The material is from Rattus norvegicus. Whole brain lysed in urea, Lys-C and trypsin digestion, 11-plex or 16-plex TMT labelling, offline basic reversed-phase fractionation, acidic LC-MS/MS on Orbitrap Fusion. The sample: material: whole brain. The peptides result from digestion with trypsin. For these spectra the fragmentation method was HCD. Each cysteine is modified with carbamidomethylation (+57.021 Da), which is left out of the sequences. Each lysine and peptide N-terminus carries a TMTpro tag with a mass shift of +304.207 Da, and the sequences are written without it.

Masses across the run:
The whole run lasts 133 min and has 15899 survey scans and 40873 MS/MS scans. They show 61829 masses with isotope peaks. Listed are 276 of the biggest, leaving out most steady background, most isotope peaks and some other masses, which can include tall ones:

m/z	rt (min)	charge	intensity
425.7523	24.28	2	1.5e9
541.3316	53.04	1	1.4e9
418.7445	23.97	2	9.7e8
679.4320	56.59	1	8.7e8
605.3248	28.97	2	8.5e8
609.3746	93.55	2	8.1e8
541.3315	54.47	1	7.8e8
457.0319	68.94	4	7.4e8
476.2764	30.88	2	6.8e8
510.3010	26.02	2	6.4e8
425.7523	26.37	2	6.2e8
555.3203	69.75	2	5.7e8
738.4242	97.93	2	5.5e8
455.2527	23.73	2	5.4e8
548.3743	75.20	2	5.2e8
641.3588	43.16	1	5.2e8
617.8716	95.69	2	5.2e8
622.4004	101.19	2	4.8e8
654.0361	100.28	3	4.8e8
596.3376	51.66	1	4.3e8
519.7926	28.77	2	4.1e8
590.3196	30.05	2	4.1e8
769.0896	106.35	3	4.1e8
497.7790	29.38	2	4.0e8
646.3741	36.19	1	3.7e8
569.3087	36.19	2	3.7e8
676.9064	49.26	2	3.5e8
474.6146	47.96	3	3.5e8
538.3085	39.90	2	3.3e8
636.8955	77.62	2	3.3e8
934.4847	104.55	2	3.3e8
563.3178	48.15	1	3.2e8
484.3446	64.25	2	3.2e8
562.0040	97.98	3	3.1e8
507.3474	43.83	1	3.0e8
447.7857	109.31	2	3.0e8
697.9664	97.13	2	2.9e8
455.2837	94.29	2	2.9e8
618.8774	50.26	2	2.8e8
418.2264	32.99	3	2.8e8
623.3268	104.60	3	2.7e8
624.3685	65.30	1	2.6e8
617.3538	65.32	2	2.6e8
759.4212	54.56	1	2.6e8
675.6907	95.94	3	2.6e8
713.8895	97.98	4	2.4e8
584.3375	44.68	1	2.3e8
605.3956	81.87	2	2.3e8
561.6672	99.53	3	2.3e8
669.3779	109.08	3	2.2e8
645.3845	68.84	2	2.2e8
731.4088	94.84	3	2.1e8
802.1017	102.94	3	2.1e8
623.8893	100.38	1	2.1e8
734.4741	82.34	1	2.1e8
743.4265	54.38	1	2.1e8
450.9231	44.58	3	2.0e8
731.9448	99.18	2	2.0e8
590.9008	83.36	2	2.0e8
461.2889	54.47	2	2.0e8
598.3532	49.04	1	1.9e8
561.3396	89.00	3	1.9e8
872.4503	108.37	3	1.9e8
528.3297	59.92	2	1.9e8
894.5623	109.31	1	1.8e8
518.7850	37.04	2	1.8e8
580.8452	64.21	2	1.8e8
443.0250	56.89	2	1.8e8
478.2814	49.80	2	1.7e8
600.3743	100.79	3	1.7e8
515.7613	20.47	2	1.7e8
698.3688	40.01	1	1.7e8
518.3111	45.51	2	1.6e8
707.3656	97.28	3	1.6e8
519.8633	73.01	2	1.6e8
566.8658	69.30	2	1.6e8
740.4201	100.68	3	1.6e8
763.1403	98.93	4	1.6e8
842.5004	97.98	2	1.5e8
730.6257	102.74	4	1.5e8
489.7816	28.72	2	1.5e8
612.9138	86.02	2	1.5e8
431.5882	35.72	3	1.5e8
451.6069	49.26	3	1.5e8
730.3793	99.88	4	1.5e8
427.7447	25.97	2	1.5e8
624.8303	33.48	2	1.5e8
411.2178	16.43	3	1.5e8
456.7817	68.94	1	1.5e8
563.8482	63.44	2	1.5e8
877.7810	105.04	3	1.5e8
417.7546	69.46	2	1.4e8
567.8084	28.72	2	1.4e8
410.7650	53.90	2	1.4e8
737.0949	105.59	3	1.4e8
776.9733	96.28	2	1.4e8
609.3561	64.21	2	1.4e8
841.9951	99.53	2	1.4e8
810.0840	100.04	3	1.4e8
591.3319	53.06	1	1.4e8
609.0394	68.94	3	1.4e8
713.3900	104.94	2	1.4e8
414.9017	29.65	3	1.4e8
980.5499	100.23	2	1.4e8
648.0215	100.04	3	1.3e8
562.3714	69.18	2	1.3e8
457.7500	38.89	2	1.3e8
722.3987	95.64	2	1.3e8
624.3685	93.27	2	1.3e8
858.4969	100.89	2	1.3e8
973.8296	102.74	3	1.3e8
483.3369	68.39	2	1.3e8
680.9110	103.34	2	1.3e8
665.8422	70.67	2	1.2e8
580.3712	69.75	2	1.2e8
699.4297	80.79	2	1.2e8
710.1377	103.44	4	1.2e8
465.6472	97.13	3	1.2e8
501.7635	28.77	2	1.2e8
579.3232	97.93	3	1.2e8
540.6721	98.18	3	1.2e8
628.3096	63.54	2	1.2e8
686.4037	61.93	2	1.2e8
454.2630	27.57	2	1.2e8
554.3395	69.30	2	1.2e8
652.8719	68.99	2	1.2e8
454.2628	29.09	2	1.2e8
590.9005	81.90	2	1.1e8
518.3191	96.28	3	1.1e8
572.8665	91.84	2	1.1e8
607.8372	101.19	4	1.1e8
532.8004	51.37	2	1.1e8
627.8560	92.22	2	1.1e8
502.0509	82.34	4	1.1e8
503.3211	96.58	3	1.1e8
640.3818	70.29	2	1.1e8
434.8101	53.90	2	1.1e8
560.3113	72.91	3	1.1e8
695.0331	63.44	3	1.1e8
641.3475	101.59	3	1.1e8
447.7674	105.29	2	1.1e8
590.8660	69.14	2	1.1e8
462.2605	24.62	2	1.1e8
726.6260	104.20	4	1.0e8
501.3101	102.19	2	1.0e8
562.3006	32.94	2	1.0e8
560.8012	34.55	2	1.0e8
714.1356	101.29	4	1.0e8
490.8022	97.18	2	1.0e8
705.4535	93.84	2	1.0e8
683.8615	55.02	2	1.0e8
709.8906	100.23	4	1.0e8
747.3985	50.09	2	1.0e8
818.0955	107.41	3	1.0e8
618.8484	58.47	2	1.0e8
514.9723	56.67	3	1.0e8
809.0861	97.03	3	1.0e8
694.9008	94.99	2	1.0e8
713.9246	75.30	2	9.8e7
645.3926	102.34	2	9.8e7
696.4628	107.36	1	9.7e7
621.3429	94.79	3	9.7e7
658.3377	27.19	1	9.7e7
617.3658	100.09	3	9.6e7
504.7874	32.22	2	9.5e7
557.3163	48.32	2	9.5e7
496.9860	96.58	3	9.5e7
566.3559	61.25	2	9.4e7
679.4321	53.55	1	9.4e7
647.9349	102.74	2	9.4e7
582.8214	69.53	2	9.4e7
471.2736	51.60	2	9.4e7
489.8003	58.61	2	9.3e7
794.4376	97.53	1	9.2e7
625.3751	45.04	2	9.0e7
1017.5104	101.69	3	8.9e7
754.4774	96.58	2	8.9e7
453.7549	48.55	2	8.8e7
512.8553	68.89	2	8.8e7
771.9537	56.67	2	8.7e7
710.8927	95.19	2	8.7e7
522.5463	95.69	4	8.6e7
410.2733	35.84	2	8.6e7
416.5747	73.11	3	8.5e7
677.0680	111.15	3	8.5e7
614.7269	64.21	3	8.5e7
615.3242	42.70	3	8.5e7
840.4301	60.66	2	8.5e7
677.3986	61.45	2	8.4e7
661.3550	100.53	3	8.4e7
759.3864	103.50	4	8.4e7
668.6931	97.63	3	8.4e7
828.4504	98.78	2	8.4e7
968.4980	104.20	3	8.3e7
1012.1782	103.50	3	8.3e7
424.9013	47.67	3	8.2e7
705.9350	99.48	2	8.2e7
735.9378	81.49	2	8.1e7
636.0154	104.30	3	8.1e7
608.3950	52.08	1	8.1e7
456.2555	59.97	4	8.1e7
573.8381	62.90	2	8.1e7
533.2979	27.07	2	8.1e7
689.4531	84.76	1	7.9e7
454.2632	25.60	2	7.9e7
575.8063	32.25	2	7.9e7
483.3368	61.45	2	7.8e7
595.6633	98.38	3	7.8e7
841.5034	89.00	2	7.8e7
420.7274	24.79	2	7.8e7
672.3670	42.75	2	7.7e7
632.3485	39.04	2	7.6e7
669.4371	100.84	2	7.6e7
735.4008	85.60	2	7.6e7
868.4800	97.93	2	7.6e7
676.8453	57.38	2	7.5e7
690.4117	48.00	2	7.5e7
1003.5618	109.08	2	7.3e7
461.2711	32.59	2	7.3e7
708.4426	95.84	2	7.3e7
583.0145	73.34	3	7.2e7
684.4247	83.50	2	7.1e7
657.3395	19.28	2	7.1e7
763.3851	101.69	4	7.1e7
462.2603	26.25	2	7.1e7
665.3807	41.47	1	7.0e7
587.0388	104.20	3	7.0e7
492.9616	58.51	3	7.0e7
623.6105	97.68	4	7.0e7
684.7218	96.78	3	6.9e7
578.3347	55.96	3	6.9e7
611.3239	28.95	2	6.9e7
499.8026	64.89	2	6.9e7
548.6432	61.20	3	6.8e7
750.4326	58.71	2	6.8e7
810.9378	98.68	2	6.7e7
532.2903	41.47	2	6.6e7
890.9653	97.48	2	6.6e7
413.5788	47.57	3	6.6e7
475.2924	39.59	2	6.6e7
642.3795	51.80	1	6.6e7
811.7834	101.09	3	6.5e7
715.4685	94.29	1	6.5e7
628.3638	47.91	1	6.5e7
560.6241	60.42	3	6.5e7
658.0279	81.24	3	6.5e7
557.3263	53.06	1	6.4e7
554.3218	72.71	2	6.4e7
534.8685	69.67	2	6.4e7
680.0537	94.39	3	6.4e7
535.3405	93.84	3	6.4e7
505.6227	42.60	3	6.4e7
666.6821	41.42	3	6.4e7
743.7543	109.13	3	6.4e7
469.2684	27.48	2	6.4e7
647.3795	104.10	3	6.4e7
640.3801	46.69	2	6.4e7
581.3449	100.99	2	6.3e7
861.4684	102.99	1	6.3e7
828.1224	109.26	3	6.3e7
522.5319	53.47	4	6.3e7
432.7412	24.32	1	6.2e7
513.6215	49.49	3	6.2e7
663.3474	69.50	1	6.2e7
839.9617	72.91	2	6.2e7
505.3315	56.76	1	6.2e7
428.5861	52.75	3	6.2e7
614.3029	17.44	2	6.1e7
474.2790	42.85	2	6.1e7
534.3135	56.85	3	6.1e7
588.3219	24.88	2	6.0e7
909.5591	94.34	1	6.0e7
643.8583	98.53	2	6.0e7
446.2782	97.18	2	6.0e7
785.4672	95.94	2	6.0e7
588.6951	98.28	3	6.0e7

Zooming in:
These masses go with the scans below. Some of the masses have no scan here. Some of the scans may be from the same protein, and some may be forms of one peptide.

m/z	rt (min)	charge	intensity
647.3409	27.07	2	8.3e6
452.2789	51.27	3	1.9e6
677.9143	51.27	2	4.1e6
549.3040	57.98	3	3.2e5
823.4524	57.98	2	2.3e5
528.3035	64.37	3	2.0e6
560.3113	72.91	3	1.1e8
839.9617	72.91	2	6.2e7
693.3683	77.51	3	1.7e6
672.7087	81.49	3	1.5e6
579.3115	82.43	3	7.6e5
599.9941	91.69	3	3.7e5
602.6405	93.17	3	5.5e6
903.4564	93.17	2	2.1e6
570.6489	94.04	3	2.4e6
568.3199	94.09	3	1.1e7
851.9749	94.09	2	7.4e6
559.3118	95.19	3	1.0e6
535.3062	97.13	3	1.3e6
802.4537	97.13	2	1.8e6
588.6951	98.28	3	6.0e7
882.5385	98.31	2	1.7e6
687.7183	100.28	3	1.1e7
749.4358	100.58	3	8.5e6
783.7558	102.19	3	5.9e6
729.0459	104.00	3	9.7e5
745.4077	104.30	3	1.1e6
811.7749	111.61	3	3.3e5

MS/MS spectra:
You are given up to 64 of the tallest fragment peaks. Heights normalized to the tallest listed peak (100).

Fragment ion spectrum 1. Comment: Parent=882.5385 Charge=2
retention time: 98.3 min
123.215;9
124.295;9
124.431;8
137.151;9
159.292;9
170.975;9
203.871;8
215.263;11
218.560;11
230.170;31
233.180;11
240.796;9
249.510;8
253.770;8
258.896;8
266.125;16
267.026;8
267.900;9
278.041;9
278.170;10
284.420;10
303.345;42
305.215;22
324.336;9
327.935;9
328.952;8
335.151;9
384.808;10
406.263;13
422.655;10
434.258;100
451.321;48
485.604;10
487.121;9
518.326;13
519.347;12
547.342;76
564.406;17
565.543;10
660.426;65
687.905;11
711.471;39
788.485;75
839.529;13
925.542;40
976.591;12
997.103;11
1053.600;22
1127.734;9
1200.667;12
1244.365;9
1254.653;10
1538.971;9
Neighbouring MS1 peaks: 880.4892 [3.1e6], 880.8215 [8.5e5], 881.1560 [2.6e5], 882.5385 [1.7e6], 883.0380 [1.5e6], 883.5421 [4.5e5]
Peptide call: ELLQHQFLK
Chance of being right: 99%
Annotated peaks: 434.258 = b1 | 547.342 = b2 | 788.485 = b4 | 660.426 = b3 | 451.321 = y1 | 925.542 = b5 | 711.471 = y3 | 305.215 = whole tag | 1053.600 = b6 | 564.406 = y2 | 266.125 = internal-QH | 839.529 = y4 | 406.263 = a1 | 1200.667 = b7 | 976.591 = y5 | 519.347 = a2

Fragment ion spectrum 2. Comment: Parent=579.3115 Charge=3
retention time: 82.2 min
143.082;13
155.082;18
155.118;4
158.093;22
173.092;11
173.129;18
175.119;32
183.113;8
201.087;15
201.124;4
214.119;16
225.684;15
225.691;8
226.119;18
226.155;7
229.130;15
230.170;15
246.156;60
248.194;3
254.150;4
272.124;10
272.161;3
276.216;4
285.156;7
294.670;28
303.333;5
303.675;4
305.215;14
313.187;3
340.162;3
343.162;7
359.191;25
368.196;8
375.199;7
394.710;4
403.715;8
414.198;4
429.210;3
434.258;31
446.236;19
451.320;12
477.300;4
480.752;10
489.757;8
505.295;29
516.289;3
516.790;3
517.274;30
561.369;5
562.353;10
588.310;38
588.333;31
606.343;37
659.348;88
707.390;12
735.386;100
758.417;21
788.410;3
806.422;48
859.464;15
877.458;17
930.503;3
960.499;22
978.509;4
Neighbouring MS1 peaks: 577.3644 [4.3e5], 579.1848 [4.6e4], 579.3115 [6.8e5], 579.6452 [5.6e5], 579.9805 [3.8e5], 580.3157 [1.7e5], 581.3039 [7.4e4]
Peptide call: EATEAATVAAAAEAR
Chance of being right: 99%
Annotated peaks: 735.386 = b4 | 659.348 = y7 | 246.156 = y2 | 806.422 = b5 | 588.310 = y6 | 606.343 = b3 | 175.119 = y1 | 434.258 = b1 | 588.333 = b3-H2O | 517.274 = y5 | 505.295 = b2 | 960.499 = b7-H2O | 158.093 = y1-NH3 | 758.417 = y8 | 446.236 = y4 | 173.129 = internal-TV-CO | 155.082 = internal-AT-H2O | 877.458 = b6 | 214.119 = internal-AAA | 201.087 = internal-EA | 859.464 = y9 | 229.130 = y2-NH3 | 305.215 = whole tag | 143.082 = internal-AA | 707.390 = a4 | 173.092 = internal-AT | 272.124 = internal-EAA | 183.113 = internal-TV-H2O | 285.156 = internal-AAAA | 375.199 = y3 | 343.162 = internal-AAAE | 201.124 = internal-TV | 477.300 = a2 | 254.150 = internal-ATV-H2O | 978.509 = b7 | 429.210 = y4-NH3 | 313.187 = internal-VAAA | 930.503 = y10 | 272.161 = internal-ATV | 788.410 = b5-H2O

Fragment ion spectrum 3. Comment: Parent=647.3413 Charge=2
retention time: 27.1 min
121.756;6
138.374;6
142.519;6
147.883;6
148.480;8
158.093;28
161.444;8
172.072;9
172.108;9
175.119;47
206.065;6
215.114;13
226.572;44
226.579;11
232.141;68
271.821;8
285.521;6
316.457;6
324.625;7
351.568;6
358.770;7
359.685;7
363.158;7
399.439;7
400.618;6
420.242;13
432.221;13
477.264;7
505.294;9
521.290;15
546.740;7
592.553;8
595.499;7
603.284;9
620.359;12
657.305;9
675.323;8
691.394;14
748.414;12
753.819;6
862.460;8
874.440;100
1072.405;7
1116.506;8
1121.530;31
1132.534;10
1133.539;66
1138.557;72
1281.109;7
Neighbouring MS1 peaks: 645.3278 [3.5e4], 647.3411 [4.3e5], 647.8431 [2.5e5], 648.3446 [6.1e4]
Peptide call: DTVAGNAEGR
Chance of being right: 99%
Annotated peaks: 874.440 = y9 | 232.141 = y2 | 175.119 = y1 | 158.093 = y1-NH3 | 521.290 = b2 | 691.394 = b4 | 420.242 = b1 | 432.221 = y4 | 215.114 = y2-NH3 | 620.359 = b3 | 748.414 = b5 | 603.284 = y6 | 172.072 = internal-GN | 862.460 = b6

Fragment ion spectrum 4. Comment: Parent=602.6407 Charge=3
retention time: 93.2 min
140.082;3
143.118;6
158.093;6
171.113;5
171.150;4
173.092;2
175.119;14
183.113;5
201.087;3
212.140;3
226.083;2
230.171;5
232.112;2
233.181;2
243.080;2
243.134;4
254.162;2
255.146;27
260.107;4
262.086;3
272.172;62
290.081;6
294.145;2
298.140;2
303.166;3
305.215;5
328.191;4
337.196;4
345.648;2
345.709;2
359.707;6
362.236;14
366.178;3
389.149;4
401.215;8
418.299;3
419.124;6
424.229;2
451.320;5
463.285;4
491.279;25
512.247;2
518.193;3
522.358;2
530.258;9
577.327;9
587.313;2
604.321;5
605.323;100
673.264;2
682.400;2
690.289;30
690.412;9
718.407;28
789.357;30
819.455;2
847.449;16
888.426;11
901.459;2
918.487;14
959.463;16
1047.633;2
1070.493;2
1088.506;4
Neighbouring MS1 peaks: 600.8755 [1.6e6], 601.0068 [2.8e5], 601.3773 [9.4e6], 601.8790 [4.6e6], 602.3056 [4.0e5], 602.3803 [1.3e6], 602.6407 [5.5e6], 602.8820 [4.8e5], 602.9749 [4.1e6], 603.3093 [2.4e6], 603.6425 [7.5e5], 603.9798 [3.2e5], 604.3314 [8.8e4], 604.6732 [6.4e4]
Peptide call: GENLEAVVCEEPR
Chance of being right: 99%
Annotated peaks: 605.323 = b3 | 272.172 = y2 | 789.357 = y6 | 690.289 = y5 | 718.407 = b4 | 255.146 = y2-NH3 | 491.279 = b2 | 847.449 = b5 | 959.463 = y8 | 175.119 = y1 | 362.236 = b1 | 918.487 = b6 | 888.426 = y7 | 577.327 = a3 | 690.412 = a4 | 530.258 = y4 | 401.215 = y3 | 419.124 = internal-CEE | 158.093 = y1-NH3 | 143.118 = internal-AV-CO | 290.081 = internal-CE | 171.113 = internal-AV | 305.215 = whole tag | 243.134 = internal-LE | 389.149 = internal-VCE | 260.107 = internal-VC | 1088.506 = y9 | 463.285 = a2 | 201.087 = internal-EA | 262.086 = internal-CE-CO | 518.193 = internal-VCEE | 587.313 = b3-H2O | 173.092 = internal-EA-CO | 819.455 = a5 | 512.247 = y4-H2O | 673.264 = y5-NH3 | 254.162 = y2-H2O | 1070.493 = y9-H2O | 901.459 = b6-NH3 | 345.648 = y5++ | 232.112 = internal-VC-CO

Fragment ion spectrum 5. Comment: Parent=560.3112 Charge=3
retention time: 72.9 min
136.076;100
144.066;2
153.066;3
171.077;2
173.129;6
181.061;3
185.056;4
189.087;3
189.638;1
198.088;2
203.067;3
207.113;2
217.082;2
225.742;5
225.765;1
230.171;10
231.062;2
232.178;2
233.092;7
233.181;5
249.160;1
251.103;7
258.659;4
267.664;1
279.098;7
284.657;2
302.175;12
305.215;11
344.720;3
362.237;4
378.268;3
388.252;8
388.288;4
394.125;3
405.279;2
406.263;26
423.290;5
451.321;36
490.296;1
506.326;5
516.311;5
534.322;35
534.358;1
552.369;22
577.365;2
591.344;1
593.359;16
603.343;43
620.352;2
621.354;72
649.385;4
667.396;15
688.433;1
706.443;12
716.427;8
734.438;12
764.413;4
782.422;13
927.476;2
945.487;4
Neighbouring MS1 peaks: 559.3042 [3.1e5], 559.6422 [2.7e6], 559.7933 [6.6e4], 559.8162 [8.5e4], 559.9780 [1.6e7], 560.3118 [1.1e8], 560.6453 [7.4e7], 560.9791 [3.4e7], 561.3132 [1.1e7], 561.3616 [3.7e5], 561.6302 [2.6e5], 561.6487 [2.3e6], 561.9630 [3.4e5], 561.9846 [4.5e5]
Peptide call: TQSIYDDTK
Chance of being right: 99%
Annotated peaks: 136.076 = immonium Y | 621.354 = b3 | 603.343 = b3-H2O | 451.321 = y1 | 534.322 = b2 | 406.263 = b1 | 552.369 = y2 | 593.359 = a3 | 667.396 = y3 | 782.422 = y4 | 734.438 = b4 | 706.443 = a4 | 305.215 = whole tag | 716.427 = b4-H2O | 251.103 = internal-YD-CO | 279.098 = internal-YD | 506.326 = a2 | 516.311 = b2-H2O | 764.413 = y4-H2O | 649.385 = y3-H2O | 945.487 = y5 | 394.125 = internal-YDD | 378.268 = a1 | 189.087 = internal-DT-CO | 203.067 = internal-DD-CO | 231.062 = internal-DD | 927.476 = y5-H2O | 217.082 = internal-DT | 534.358 = y2-H2O

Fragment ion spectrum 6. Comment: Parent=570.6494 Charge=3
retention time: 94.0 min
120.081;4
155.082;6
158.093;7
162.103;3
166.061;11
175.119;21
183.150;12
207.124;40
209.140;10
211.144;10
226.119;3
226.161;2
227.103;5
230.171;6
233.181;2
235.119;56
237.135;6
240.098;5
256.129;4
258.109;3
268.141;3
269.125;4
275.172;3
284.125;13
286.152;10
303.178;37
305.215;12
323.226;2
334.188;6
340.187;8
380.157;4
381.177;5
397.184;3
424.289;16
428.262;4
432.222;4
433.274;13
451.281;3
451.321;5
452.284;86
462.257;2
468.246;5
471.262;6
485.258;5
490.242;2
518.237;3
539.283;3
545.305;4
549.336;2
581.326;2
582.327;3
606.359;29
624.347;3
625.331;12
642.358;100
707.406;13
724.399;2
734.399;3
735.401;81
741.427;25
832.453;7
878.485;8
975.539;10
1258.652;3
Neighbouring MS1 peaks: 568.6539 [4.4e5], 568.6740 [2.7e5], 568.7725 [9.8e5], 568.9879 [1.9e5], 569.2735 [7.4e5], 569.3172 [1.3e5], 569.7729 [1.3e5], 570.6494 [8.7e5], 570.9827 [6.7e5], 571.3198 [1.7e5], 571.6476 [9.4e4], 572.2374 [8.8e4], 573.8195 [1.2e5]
Peptide call: FPGEPHVPLEQR
Chance of being right: 99%
Annotated peaks: 642.358 = y5 | 452.284 = b1 | 735.401 = b4 | 235.119 = internal-PH | 207.124 = internal-PH-CO | 303.178 = y2 | 606.359 = b3 | 741.427 = y6 | 175.119 = y1 | 424.289 = a1 | 707.406 = a4 | 284.125 = internal-PGE | 183.150 = internal-PL-CO | 625.331 = y5-NH3 | 305.215 = whole tag | 211.144 = internal-PL | 209.140 = internal-HV-CO | 975.539 = y8 | 286.152 = y2-NH3 | 878.485 = y7 | 340.187 = internal-PLE | 158.093 = y1-NH3 | 832.453 = b5 | 334.188 = internal-PHV | 155.082 = internal-PG | 237.135 = internal-HV | 381.177 = internal-PGEP | 468.246 = internal-PLEQ | 485.258 = b6++ | 240.098 = internal-EQ-H2O | 227.103 = internal-EP | 545.305 = y4 | 432.222 = y3 | 120.081 = immonium F | 1258.652 = y11 | 258.109 = internal-EQ | 518.237 = internal-PGEPH | 624.347 = y5-H2O | 724.399 = y6-NH3 | 549.336 = b2

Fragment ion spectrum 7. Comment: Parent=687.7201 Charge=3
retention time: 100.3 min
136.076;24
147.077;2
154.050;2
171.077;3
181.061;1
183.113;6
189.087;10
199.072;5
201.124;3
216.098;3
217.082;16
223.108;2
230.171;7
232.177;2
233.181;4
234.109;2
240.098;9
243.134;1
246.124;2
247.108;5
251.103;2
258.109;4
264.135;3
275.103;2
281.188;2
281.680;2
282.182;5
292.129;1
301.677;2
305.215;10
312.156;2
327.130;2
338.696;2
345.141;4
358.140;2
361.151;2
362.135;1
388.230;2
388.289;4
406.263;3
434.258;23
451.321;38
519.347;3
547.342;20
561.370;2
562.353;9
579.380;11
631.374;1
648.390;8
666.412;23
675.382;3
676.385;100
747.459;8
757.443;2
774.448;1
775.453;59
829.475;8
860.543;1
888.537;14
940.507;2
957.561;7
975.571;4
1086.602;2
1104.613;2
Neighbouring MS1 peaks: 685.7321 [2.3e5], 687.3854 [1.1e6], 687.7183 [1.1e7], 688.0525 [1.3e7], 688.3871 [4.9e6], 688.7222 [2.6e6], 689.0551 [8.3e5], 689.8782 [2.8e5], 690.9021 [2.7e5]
Peptide call: ELEVLSEQYSQK
Chance of being right: 99%
Annotated peaks: 676.385 = b3 | 775.453 = b4 | 451.321 = y1 | 136.076 = immonium Y | 666.412 = y3 | 434.258 = b1 | 547.342 = b2 | 217.082 = internal-SE | 888.537 = b5 | 579.380 = y2 | 189.087 = internal-SE-CO | 305.215 = whole tag | 562.353 = y2-NH3 | 240.098 = internal-EQ-H2O | 747.459 = a4 | 648.390 = a3 | 829.475 = y4 | 957.561 = b6-H2O | 183.113 = internal-LS-H2O | 199.072 = internal-SE-H2O | 345.141 = internal-SEQ | 975.571 = b6 | 258.109 = internal-EQ | 201.124 = internal-LS | 264.135 = internal-QY-CO | 406.263 = a1 | 216.098 = internal-SQ | 519.347 = a2 | 281.680 = y2-NH3++ | 327.130 = internal-SEQ-H2O | 561.370 = y2-H2O | 223.108 = internal-YS-CO | 757.443 = b4-H2O | 1104.613 = b7 | 1086.602 = b7-H2O | 251.103 = internal-YS | 940.507 = y5-NH3 | 860.543 = a5 | 292.129 = internal-QY | 243.134 = internal-LE

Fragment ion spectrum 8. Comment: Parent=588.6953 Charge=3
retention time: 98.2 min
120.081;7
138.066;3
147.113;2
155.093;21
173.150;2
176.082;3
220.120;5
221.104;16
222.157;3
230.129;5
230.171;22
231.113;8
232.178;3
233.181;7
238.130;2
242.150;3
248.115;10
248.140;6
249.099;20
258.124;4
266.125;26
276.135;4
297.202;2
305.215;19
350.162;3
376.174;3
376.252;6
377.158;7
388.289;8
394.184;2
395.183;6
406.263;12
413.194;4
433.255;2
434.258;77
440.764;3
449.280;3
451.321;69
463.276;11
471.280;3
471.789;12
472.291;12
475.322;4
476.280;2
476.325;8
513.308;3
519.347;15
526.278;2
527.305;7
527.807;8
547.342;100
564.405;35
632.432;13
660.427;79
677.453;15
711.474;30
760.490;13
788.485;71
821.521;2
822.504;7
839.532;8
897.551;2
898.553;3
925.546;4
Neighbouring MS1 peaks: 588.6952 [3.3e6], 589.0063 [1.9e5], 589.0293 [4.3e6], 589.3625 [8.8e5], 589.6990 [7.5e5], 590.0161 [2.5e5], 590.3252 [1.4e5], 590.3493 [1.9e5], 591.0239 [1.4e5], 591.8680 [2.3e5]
Same neutral mass as scan 1, in a different charge state and at about the same time. Shared peaks include that scan's b2, b3, b4, b5, y1, y2, y3 and y4.
Peptide call: ELLQHQFLK
Chance of being right: 99%
Annotated peaks: 547.342 = b2 | 660.427 = b3 | 434.258 = b1 | 788.485 = b4 | 451.321 = y1 | 564.405 = y2 | 711.474 = y3 | 266.125 = internal-QH | 305.215 = whole tag | 519.347 = a2 | 632.432 = a3 | 760.490 = a4 | 406.263 = a1 | 463.276 = b5++ | 839.532 = y4 | 527.807 = b6++ iso1 | 822.504 = y4-NH3 | 120.081 = immonium F | 527.305 = b6++ | 248.140 = internal-QF-CO | 276.135 = internal-QF | 925.546 = b5 | 413.194 = internal-HQF | 898.553 = a5 iso1 | 242.150 = internal-LQ | 897.551 = a5 | 394.184 = internal-QHQ | 821.521 = y4-H2O | 526.278 = internal-HQFL | 238.130 = internal-QH-CO

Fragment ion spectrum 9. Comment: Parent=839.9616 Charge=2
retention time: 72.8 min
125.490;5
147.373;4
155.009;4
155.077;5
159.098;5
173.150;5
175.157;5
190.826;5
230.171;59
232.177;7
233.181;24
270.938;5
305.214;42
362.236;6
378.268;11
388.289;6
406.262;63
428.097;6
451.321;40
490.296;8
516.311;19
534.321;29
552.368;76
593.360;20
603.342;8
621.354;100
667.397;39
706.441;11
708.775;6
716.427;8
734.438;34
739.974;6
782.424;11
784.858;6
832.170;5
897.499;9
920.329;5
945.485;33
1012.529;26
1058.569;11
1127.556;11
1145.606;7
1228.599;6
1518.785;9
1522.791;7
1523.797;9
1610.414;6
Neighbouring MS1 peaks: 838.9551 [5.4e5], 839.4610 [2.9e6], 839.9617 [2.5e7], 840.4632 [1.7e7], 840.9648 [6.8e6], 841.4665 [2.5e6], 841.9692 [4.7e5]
The same neutral mass as scan 5, at another charge and at about the same time. Recurring here: scan 5's b2, b3, b4, y1, y2, y3, y4 and y5.
Peptide call: TQSIYDDTK
Chance of being right: 99%
Annotated peaks: 621.354 = b3 | 552.368 = y2 | 406.262 = b1 | 305.214 = whole tag | 451.321 = y1 | 667.397 = y3 | 734.438 = b4 | 945.485 = y5 | 534.321 = b2 | 1012.529 = b6 | 593.360 = a3 | 516.311 = b2-H2O | 378.268 = a1 | 1127.556 = b7 | 1058.569 = y6 | 782.424 = y4 | 706.441 = a4 | 897.499 = b5 | 603.342 = b3-H2O | 716.427 = b4-H2O | 1145.606 = y7 | 1228.599 = b8

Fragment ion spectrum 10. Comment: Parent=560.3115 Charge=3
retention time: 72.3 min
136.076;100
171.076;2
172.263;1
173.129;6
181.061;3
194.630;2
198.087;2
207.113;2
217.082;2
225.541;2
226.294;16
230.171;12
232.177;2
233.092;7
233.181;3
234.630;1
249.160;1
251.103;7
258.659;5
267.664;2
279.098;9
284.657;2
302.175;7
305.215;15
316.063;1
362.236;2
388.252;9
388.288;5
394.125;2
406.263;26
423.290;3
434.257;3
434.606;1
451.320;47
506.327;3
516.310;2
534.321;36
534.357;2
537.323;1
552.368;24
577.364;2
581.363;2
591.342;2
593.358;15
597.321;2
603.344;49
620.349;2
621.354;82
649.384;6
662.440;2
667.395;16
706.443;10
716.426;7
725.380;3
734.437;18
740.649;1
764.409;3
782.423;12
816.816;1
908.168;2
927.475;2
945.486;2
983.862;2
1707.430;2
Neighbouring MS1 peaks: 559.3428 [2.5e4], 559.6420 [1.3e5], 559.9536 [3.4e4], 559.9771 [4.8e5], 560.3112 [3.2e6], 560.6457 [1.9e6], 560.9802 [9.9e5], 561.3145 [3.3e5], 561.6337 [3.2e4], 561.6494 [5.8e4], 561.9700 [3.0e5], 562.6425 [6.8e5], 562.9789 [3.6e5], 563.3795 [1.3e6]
Same precursor as scan 5. The peaks in common include scan 5's b2, b3, b4, y1, y2, y3, y4 and y5.
Peptide call: TQSIYDDTK
Chance of being right: 99%
Annotated peaks: 136.076 = immonium Y | 621.354 = b3 | 603.344 = b3-H2O | 451.320 = y1 | 534.321 = b2 | 406.263 = b1 | 552.368 = y2 | 734.437 = b4 | 667.395 = y3 | 593.358 = a3 | 305.215 = whole tag | 782.423 = y4 | 706.443 = a4 | 279.098 = internal-YD | 251.103 = internal-YD-CO | 716.426 = b4-H2O | 649.384 = y3-H2O | 506.327 = a2 | 764.409 = y4-H2O | 394.125 = internal-YDD | 217.082 = internal-DT | 927.475 = y5-H2O | 945.486 = y5 | 534.357 = y2-H2O | 516.310 = b2-H2O

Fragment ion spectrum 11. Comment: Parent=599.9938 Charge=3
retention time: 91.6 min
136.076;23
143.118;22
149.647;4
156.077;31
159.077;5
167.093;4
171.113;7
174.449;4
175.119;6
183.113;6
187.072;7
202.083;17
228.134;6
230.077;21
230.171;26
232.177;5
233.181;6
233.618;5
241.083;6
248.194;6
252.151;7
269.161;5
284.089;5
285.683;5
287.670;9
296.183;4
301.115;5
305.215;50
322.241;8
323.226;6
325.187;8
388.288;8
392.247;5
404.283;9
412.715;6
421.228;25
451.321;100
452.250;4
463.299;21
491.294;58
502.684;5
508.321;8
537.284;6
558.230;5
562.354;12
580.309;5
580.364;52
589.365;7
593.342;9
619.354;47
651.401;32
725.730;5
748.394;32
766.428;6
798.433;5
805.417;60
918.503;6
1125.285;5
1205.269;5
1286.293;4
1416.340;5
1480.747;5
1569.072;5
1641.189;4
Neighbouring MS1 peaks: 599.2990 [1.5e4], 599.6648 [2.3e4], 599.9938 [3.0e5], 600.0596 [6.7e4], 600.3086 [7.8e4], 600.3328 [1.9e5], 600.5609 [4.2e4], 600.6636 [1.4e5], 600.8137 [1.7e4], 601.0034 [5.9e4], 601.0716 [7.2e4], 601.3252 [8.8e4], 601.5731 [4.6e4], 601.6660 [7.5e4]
Peptide call: WQEGLNDAEK
Chance of being right: 99%
Annotated peaks: 451.321 = y1 | 805.417 = b4 | 491.294 = b1 | 580.364 = y2 | 305.215 = whole tag | 619.354 = b2 | 651.401 = y3 | 748.394 = b3 | 143.118 = internal-GL-CO | 463.299 = a1 | 230.077 = internal-ND | 202.083 = internal-ND-CO | 562.354 = y2-H2O | 171.113 = internal-GL | 187.072 = internal-EG | 766.428 = y4 | 228.134 = internal-LN | 918.503 = b5 | 159.077 = internal-EG-CO | 301.115 = internal-NDA

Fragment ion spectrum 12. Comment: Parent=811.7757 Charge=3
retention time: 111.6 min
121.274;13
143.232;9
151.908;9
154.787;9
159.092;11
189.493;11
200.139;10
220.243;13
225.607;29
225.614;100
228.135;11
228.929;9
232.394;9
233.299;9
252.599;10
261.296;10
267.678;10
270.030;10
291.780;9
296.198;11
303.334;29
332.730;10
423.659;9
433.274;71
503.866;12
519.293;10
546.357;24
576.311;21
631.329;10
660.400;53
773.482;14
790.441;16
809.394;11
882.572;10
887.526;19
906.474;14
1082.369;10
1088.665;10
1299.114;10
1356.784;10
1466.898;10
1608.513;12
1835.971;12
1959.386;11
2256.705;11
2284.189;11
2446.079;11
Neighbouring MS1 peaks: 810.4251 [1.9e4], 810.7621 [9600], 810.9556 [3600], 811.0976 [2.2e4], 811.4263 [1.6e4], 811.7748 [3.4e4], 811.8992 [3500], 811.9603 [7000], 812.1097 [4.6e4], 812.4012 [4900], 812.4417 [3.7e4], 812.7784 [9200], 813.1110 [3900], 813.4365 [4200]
Peptide call: QLNLNLLDNWDTLGSTVGR
Chance of being right: 90%
Annotated peaks: 433.274 = b1 | 660.400 = b3 | 546.357 = b2 | 576.311 = y6 | 887.526 = b5 | 790.441 = y8 | 773.482 = b4 | 159.092 = immonium W | 519.293 = y5

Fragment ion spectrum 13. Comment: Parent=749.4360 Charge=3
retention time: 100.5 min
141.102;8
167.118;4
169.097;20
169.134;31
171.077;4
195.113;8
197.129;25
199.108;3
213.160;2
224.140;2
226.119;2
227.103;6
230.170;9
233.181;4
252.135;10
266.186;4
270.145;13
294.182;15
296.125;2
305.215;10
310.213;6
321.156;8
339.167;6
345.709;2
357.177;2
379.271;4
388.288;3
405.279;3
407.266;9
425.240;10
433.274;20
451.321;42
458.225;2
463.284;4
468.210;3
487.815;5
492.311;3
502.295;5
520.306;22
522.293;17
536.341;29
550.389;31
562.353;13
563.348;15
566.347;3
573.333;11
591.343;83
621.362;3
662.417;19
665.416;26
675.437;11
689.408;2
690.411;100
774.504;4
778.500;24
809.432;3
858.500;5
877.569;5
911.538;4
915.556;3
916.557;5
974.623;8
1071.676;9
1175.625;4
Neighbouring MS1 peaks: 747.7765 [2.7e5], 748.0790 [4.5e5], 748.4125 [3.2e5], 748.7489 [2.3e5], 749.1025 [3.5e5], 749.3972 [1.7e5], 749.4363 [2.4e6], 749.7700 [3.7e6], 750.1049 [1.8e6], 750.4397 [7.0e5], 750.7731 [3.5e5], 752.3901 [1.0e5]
Peptide call: GTVIVQPEPVLNEDK
Chance of being right: 90%
Annotated peaks: 451.321 = y1 | 562.353 = b3 | 675.437 = b4 | 305.215 = whole tag | 502.295 = y6-H2O++ | 774.504 = b5 | 463.284 = b2 | 809.432 = y4 | 566.347 = y2

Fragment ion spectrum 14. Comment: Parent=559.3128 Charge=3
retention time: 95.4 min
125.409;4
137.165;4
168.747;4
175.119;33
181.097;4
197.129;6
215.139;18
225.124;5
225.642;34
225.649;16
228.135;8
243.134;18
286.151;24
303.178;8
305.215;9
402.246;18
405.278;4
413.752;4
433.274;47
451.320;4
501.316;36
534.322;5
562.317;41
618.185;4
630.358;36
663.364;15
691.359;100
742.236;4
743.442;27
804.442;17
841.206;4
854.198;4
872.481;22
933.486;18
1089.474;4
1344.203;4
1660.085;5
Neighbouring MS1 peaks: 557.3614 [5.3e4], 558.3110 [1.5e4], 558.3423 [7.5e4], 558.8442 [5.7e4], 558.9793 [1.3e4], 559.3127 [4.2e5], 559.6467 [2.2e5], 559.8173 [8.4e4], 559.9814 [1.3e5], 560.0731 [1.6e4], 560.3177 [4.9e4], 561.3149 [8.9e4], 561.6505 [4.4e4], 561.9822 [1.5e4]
Peptide call: QEEIEIEVVQR
Chance of being right: 99%
Annotated peaks: 691.359 = b3 | 433.274 = b1 | 562.317 = b2 | 630.358 = y5 | 501.316 = y4 | 175.119 = y1 | 743.442 = y6 | 286.151 = y2-NH3 | 872.481 = y7 | 933.486 = b5 | 243.134 = internal-EI | 215.139 = internal-EI-CO | 402.246 = y3 | 804.442 = b4 | 663.364 = a3 | 305.215 = whole tag | 303.178 = y2 | 228.135 = internal-VQ | 534.322 = a2 | 225.124 = internal-EI-H2O | 405.278 = a1

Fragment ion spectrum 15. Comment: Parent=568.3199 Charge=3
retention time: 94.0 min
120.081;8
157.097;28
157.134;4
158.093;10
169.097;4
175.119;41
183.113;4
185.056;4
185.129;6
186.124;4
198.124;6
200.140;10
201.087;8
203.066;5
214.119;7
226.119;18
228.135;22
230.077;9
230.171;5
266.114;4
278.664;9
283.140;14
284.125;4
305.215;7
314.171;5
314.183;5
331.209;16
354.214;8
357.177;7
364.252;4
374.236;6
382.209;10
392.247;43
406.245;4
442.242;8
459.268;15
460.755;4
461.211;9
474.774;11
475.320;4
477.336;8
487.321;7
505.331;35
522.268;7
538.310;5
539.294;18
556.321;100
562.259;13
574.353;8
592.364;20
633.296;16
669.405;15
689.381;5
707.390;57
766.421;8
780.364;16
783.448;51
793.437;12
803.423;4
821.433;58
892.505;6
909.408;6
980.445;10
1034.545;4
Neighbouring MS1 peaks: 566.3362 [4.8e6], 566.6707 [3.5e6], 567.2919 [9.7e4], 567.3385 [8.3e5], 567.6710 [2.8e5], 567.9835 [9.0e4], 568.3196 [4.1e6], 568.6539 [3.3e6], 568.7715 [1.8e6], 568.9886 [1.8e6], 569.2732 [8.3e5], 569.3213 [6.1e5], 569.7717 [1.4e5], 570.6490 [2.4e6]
Peptide call: SLSDNVNLPQGVR
Chance of being right: 99%
Annotated peaks: 556.321 = y5 | 821.433 = b5 | 707.390 = b4 | 783.448 = y7 | 392.247 = b1 | 175.119 = y1 | 505.331 = b2 | 157.097 = internal-GV | 228.135 = internal-NL | 592.364 = b3 | 226.119 = internal-PQ | 539.294 = y5-NH3 | 331.209 = y3 | 459.268 = y4 | 669.405 = y6 | 283.140 = internal-PQG | 793.437 = a5 | 382.209 = internal-PQGV | 200.140 = internal-NL-CO | 158.093 = y1-NH3 | 230.077 = internal-DN | 278.664 = y5++ | 766.421 = y7-NH3 | 574.353 = b3-H2O | 477.336 = a2 | 442.242 = y4-NH3 | 487.321 = b2-H2O | 214.119 = internal-NV | 305.215 = whole tag | 198.124 = internal-PQ-CO | 203.066 = internal-SD | 689.381 = b4-H2O | 314.183 = y3-NH3 | 803.423 = b5-H2O | 186.124 = internal-NV-CO | 364.252 = a1 | 1034.545 = b7 | 185.056 = internal-SD-H2O

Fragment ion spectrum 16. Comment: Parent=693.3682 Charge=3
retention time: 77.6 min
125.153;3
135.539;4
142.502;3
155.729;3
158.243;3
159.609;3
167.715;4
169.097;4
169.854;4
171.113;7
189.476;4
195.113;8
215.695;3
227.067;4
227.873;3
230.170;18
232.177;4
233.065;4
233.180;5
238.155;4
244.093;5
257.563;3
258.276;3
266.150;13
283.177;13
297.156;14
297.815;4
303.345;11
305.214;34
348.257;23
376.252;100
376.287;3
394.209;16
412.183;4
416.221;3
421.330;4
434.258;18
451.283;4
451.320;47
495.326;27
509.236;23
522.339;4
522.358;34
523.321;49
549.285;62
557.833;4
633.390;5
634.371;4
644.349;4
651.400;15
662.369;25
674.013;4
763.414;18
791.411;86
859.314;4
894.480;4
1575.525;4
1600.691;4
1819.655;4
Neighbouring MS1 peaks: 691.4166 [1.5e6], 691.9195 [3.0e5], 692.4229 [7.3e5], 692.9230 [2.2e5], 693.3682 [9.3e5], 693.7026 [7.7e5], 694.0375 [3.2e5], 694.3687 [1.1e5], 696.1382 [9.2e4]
Peptide call: EDLEPPAQDQEAK
Chance of being right: 99%
Annotated peaks: 791.411 = b4 | 549.285 = b2 | 451.320 = y1 | 522.358 = y2 | 305.214 = whole tag | 662.369 = b3 | 509.236 = internal-PPAQD | 763.414 = a4 | 434.258 = b1 | 394.209 = internal-PPAQ | 651.400 = y3 | 297.156 = internal-PAQ | 266.150 = internal-PPA | 633.390 = y3-H2O | 644.349 = y9++ | 894.480 = y5 | 412.183 = internal-PAQD | 634.371 = a3

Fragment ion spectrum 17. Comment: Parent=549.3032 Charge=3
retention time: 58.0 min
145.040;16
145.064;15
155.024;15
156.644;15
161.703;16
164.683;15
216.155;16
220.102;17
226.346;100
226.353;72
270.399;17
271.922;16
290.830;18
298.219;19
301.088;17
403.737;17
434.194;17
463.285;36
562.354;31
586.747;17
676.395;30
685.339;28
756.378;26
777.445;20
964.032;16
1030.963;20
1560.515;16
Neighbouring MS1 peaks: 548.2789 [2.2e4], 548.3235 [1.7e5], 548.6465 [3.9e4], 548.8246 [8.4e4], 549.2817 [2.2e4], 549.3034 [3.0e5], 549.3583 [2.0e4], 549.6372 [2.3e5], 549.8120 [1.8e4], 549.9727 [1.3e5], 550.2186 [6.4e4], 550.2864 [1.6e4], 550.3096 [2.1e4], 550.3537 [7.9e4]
Peptide call: SAVGGTLAGGQGGPGR
Chance of being right: 90%
Annotated peaks: 463.285 = b2 | 562.354 = b3 | 676.395 = b5 | 685.339 = y8 | 756.378 = y9 | 777.445 = b6

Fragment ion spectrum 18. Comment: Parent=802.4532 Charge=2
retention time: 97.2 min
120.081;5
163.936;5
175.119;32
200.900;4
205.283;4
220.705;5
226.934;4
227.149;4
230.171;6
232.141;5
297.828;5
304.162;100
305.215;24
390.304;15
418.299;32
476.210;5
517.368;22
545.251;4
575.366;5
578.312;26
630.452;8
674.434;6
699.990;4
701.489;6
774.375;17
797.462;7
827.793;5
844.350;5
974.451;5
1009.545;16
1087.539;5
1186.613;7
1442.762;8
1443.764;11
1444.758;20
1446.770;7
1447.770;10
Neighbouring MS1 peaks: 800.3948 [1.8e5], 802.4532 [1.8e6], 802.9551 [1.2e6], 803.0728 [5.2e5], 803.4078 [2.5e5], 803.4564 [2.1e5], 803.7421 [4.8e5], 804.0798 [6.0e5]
Peptide call: LVIAEAQVGDER
Chance of being right: 99%
Annotated peaks: 304.162 = y2 | 175.119 = y1 | 418.299 = b1 | 305.215 = whole tag | 517.368 = b2 | 774.375 = y7 | 390.304 = a1 | 630.452 = b3 | 1186.613 = y11 | 701.489 = b4 | 974.451 = y9 | 1087.539 = y10 | 476.210 = y4

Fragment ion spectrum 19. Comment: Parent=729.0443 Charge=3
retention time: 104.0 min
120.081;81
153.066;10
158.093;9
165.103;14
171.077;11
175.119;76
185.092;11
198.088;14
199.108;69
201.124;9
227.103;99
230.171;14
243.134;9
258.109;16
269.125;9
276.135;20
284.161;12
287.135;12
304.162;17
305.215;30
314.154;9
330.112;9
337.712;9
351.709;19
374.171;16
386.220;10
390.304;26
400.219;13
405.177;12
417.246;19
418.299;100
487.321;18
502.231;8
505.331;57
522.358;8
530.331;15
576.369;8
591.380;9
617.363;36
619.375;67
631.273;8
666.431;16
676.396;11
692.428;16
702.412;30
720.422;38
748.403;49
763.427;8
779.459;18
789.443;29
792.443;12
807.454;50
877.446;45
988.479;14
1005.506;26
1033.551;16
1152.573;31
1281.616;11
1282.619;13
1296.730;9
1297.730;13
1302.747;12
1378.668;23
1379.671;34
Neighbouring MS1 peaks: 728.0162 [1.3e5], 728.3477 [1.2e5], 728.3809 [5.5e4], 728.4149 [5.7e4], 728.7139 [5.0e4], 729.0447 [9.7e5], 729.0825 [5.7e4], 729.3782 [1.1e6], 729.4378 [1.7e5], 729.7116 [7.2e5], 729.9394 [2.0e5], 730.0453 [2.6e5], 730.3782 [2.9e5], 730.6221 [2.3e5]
Peptide call: LSNTSPEFQEMSLLER
Chance of being right: 99%
Annotated peaks: 418.299 = b1 | 227.103 = internal-PE | 120.081 = immonium F | 175.119 = y1 | 199.108 = internal-PE-CO | 619.375 = b3 | 505.331 = b2 | 807.454 = b5 | 748.403 = y6 | 877.446 = y7 | 720.422 = b4 | 617.363 = y5 | 1379.671 = y11 iso1 | 1152.573 = y9 | 305.215 = whole tag | 702.412 = b4-H2O | 789.443 = b5-H2O | 1005.506 = y8 | 390.304 = a1 | 1378.668 = y11 | 276.135 = internal-FQ | 417.246 = y3 | 779.459 = a5 | 487.321 = b2-H2O | 304.162 = y2 | 374.171 = internal-PEF | 258.109 = internal-QE | 692.428 = a4 | 1033.551 = b7 | 530.331 = y4 | 988.479 = y8-NH3 | 1282.619 = y10 iso1 | 400.219 = y3-NH3 | 287.135 = y2-NH3 | 405.177 = internal-EFQ | 1281.616 = y10 | 185.092 = internal-SP | 243.134 = internal-LE | 201.124 = internal-SL | 591.380 = a3 | 158.093 = y1-NH3 | 502.231 = internal-PEFQ | 631.273 = internal-PEFQE

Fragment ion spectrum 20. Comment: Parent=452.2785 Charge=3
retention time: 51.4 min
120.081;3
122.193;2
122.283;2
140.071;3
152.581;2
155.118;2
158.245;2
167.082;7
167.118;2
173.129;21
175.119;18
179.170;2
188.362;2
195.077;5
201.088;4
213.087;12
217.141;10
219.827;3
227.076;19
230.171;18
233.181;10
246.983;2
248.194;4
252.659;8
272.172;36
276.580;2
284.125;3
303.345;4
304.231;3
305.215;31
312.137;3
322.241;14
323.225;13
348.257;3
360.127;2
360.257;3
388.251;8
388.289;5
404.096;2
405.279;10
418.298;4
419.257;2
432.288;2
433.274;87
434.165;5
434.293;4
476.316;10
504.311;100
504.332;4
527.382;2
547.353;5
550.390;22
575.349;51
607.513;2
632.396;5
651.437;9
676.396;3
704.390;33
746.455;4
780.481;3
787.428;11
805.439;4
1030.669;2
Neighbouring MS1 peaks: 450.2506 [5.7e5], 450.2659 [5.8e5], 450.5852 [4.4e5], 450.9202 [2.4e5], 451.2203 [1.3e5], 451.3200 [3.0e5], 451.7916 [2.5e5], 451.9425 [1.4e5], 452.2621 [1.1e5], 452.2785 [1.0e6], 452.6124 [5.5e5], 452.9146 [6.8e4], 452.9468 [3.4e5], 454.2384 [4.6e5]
Peptide call: QAAETVK
Chance of being right: 95%
Annotated peaks: 504.311 = b2 | 433.274 = b1 | 575.349 = b3 | 704.390 = b4 | 305.215 = whole tag | 550.390 = y2 | 787.428 = b5-H2O | 405.279 = a1 | 476.316 = a2 | 651.437 = y3 | 547.353 = a3 | 434.293 = y1-NH3 | 805.439 = b5 | 201.088 = internal-AE | 676.396 = a4 | 780.481 = y4

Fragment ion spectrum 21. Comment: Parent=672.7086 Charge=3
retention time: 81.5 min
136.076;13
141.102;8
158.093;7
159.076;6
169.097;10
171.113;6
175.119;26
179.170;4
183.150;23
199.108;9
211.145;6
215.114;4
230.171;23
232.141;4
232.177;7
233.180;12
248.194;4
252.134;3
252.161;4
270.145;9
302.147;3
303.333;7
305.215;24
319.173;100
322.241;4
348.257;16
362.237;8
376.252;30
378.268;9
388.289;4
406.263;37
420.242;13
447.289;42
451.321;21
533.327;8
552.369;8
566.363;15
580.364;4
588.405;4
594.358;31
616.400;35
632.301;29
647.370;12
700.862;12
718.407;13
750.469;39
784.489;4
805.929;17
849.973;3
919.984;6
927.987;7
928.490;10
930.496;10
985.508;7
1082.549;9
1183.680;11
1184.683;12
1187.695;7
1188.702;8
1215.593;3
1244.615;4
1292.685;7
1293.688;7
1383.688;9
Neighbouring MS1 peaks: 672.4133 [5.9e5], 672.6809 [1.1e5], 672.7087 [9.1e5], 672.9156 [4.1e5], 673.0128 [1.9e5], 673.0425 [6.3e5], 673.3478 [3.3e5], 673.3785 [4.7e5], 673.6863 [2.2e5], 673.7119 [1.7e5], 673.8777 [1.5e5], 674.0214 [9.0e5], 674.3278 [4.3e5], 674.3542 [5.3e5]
Peptide call: TPLPATETLRPTDSGR
Chance of being right: 90%
Annotated peaks: 319.173 = y3 | 406.263 = b1 | 616.400 = b3 | 632.301 = y6 | 175.119 = y1 | 305.215 = whole tag | 805.929 = y15++ | 700.862 = y13++ | 1383.688 = y13-NH3 | 378.268 = a1 | 270.145 = internal-PAT | 158.093 = y1-NH3 | 985.508 = y9-NH3 | 588.405 = a3 | 215.114 = y2-NH3 | 232.141 = y2 | 784.489 = b5 | 1215.593 = y11-NH3 | 252.134 = internal-PAT-H2O | 302.147 = y3-NH3

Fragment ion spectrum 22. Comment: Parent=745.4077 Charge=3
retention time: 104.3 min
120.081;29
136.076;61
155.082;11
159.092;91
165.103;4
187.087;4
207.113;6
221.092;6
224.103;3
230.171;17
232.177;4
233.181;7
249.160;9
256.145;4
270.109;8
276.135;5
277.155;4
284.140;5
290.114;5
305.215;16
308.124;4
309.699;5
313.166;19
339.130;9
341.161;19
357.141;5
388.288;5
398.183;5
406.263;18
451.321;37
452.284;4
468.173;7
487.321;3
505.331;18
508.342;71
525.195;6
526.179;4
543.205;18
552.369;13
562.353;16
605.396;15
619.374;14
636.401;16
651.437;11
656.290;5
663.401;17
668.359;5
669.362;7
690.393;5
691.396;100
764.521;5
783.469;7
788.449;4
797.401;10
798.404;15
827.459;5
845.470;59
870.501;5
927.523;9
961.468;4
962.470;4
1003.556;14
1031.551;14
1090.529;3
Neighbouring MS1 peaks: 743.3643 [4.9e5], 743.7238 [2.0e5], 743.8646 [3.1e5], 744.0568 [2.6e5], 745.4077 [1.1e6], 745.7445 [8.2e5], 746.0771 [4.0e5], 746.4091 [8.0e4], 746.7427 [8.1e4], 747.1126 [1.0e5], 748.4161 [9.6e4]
Peptide call: TVGEPGWLYGSFQGK
Chance of being right: 99%
Annotated peaks: 691.396 = b4 | 159.092 = immonium W | 508.342 = y2 | 136.076 = immonium Y | 845.470 = b6 | 451.321 = y1 | 120.081 = immonium F | 341.161 = internal-PGW | 406.263 = b1 | 505.331 = b2 | 663.401 = a4 | 636.401 = y3 | 305.215 = whole tag | 562.353 = b3 | 1003.556 = a7 | 619.374 = y3-NH3 | 1031.551 = b7 | 155.082 = internal-PG | 249.160 = internal-LY-CO | 927.523 = y6 | 783.469 = y4 | 221.092 = internal-YG | 290.114 = internal-YGS-H2O | 827.459 = b6-H2O | 276.135 = internal-FQ | 870.501 = y5 | 277.155 = internal-LY | 308.124 = internal-YGS | 788.449 = b5 | 487.321 = b2-H2O

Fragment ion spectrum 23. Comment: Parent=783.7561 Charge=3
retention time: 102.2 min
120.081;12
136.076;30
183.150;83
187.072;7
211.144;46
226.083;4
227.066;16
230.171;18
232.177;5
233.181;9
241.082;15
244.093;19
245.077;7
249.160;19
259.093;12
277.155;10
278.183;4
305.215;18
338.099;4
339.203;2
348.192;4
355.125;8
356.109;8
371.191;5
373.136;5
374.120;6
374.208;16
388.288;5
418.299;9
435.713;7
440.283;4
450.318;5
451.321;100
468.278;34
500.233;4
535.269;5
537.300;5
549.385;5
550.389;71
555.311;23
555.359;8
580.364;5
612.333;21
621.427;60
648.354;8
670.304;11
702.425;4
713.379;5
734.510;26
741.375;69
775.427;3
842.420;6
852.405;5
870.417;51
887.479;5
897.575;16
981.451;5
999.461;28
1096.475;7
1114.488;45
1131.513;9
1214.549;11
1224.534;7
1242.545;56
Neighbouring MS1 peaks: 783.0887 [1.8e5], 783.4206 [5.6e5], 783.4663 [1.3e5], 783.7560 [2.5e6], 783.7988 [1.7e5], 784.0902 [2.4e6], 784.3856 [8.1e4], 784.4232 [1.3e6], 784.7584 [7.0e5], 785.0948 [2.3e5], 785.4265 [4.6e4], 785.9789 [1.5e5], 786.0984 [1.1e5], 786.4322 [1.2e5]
Peptide call: YSGEEEDQPIYLAVK
Chance of being right: 99%
Annotated peaks: 451.321 = y1 | 183.150 = internal-PI-CO | 550.389 = y2 | 741.375 = b4 | 621.427 = y3 | 1242.545 = b8 | 870.417 = b5 | 211.144 = internal-PI | 1114.488 = b7 | 468.278 = b1 | 136.076 = immonium Y | 999.461 = b6 | 734.510 = y4 | 555.311 = b2 | 612.333 = b3 | 244.093 = internal-DQ | 249.160 = internal-IY-CO | 305.215 = whole tag | 374.208 = internal-PIY | 897.575 = y5 | 227.066 = internal-ED-H2O | 241.082 = internal-EE-H2O | 259.093 = internal-EE | 1214.549 = a8 | 277.155 = internal-IY | 355.125 = internal-EDQ-H2O | 356.109 = internal-EED-H2O | 187.072 = internal-GE | 1096.475 = b7-H2O | 1224.534 = b8-H2O | 245.077 = internal-ED | 842.420 = a5 | 374.120 = internal-EED | 373.136 = internal-EDQ | 713.379 = a4 | 852.405 = b5-H2O | 537.300 = b2-H2O | 981.451 = b6-H2O | 348.192 = internal-YLA | 440.283 = a1 | 339.203 = internal-QPI

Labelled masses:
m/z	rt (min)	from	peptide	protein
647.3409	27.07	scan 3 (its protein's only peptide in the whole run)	DTVAGNAEGR	Cad (rests on one peptide)
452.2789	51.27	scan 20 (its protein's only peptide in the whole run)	QAAETVK	Lypla1 (rests on one peptide)
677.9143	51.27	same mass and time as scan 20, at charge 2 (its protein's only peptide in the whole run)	QAAETVK	Lypla1 (rests on one peptide)
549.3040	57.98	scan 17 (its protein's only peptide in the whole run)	SAVGGTLAGGQGGPGR	Shank3 (rests on one peptide)
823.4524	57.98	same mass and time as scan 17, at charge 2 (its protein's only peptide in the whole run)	SAVGGTLAGGQGGPGR	Shank3 (rests on one peptide)
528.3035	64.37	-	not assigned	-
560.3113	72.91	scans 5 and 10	TQSIYDDTK	a variant or close relative of Slc1a2
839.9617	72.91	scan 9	TQSIYDDTK	a variant or close relative of Slc1a2
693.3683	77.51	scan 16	EDLEPPAQDQEAK	Sncg
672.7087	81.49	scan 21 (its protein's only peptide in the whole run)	TPLPATETLRPTDSGR	Lipe (rests on one peptide)
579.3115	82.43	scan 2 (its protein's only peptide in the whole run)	EATEAATVAAAAEAR	Vat1 (rests on one peptide)
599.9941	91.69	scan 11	WQEGLNDAEK	Atrx
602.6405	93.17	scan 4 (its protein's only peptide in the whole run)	GENLEAVVCEEPR	Cd99l2 (rests on one peptide)
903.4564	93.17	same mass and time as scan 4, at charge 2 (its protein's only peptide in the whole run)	GENLEAVVCEEPR	Cd99l2 (rests on one peptide)
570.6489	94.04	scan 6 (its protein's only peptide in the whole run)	FPGEPHVPLEQR	Nt5c (rests on one peptide)
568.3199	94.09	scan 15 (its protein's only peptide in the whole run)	SLSDNVNLPQGVR	Dclk2 (rests on one peptide)
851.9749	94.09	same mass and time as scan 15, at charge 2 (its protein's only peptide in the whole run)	SLSDNVNLPQGVR	Dclk2 (rests on one peptide)
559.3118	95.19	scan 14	QEEIEIEVVQR	Flot2
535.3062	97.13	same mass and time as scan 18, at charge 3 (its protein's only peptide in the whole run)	LVIAEAQVGDER	Bcam (rests on one peptide)
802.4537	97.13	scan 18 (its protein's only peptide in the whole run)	LVIAEAQVGDER	Bcam (rests on one peptide)
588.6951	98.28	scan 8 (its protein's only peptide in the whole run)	ELLQHQFLK	Pak1 (rests on one peptide)
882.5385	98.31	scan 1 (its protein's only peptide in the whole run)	ELLQHQFLK	Pak1 (rests on one peptide)
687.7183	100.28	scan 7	ELEVLSEQYSQK	Mprip
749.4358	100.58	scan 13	GTVIVQPEPVLNEDK	Atrx
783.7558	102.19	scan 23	YSGEEEDQPIYLAVK	Nenf
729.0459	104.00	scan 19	LSNTSPEFQEMSLLER	Sacm1l
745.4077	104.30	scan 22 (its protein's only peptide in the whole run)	TVGEPGWLYGSFQGK	Itsn2 (rests on one peptide)
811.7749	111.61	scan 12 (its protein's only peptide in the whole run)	QLNLNLLDNWDTLGSTVGR	Apoa1 (rests on one peptide)

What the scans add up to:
- Scans 11 and 13: 2 peptides of Transcriptional regulator ATRX (Atrx, A0A8I6GFB1). These scans cover residues 123-137 and 1619-1628 of its 2471 residues.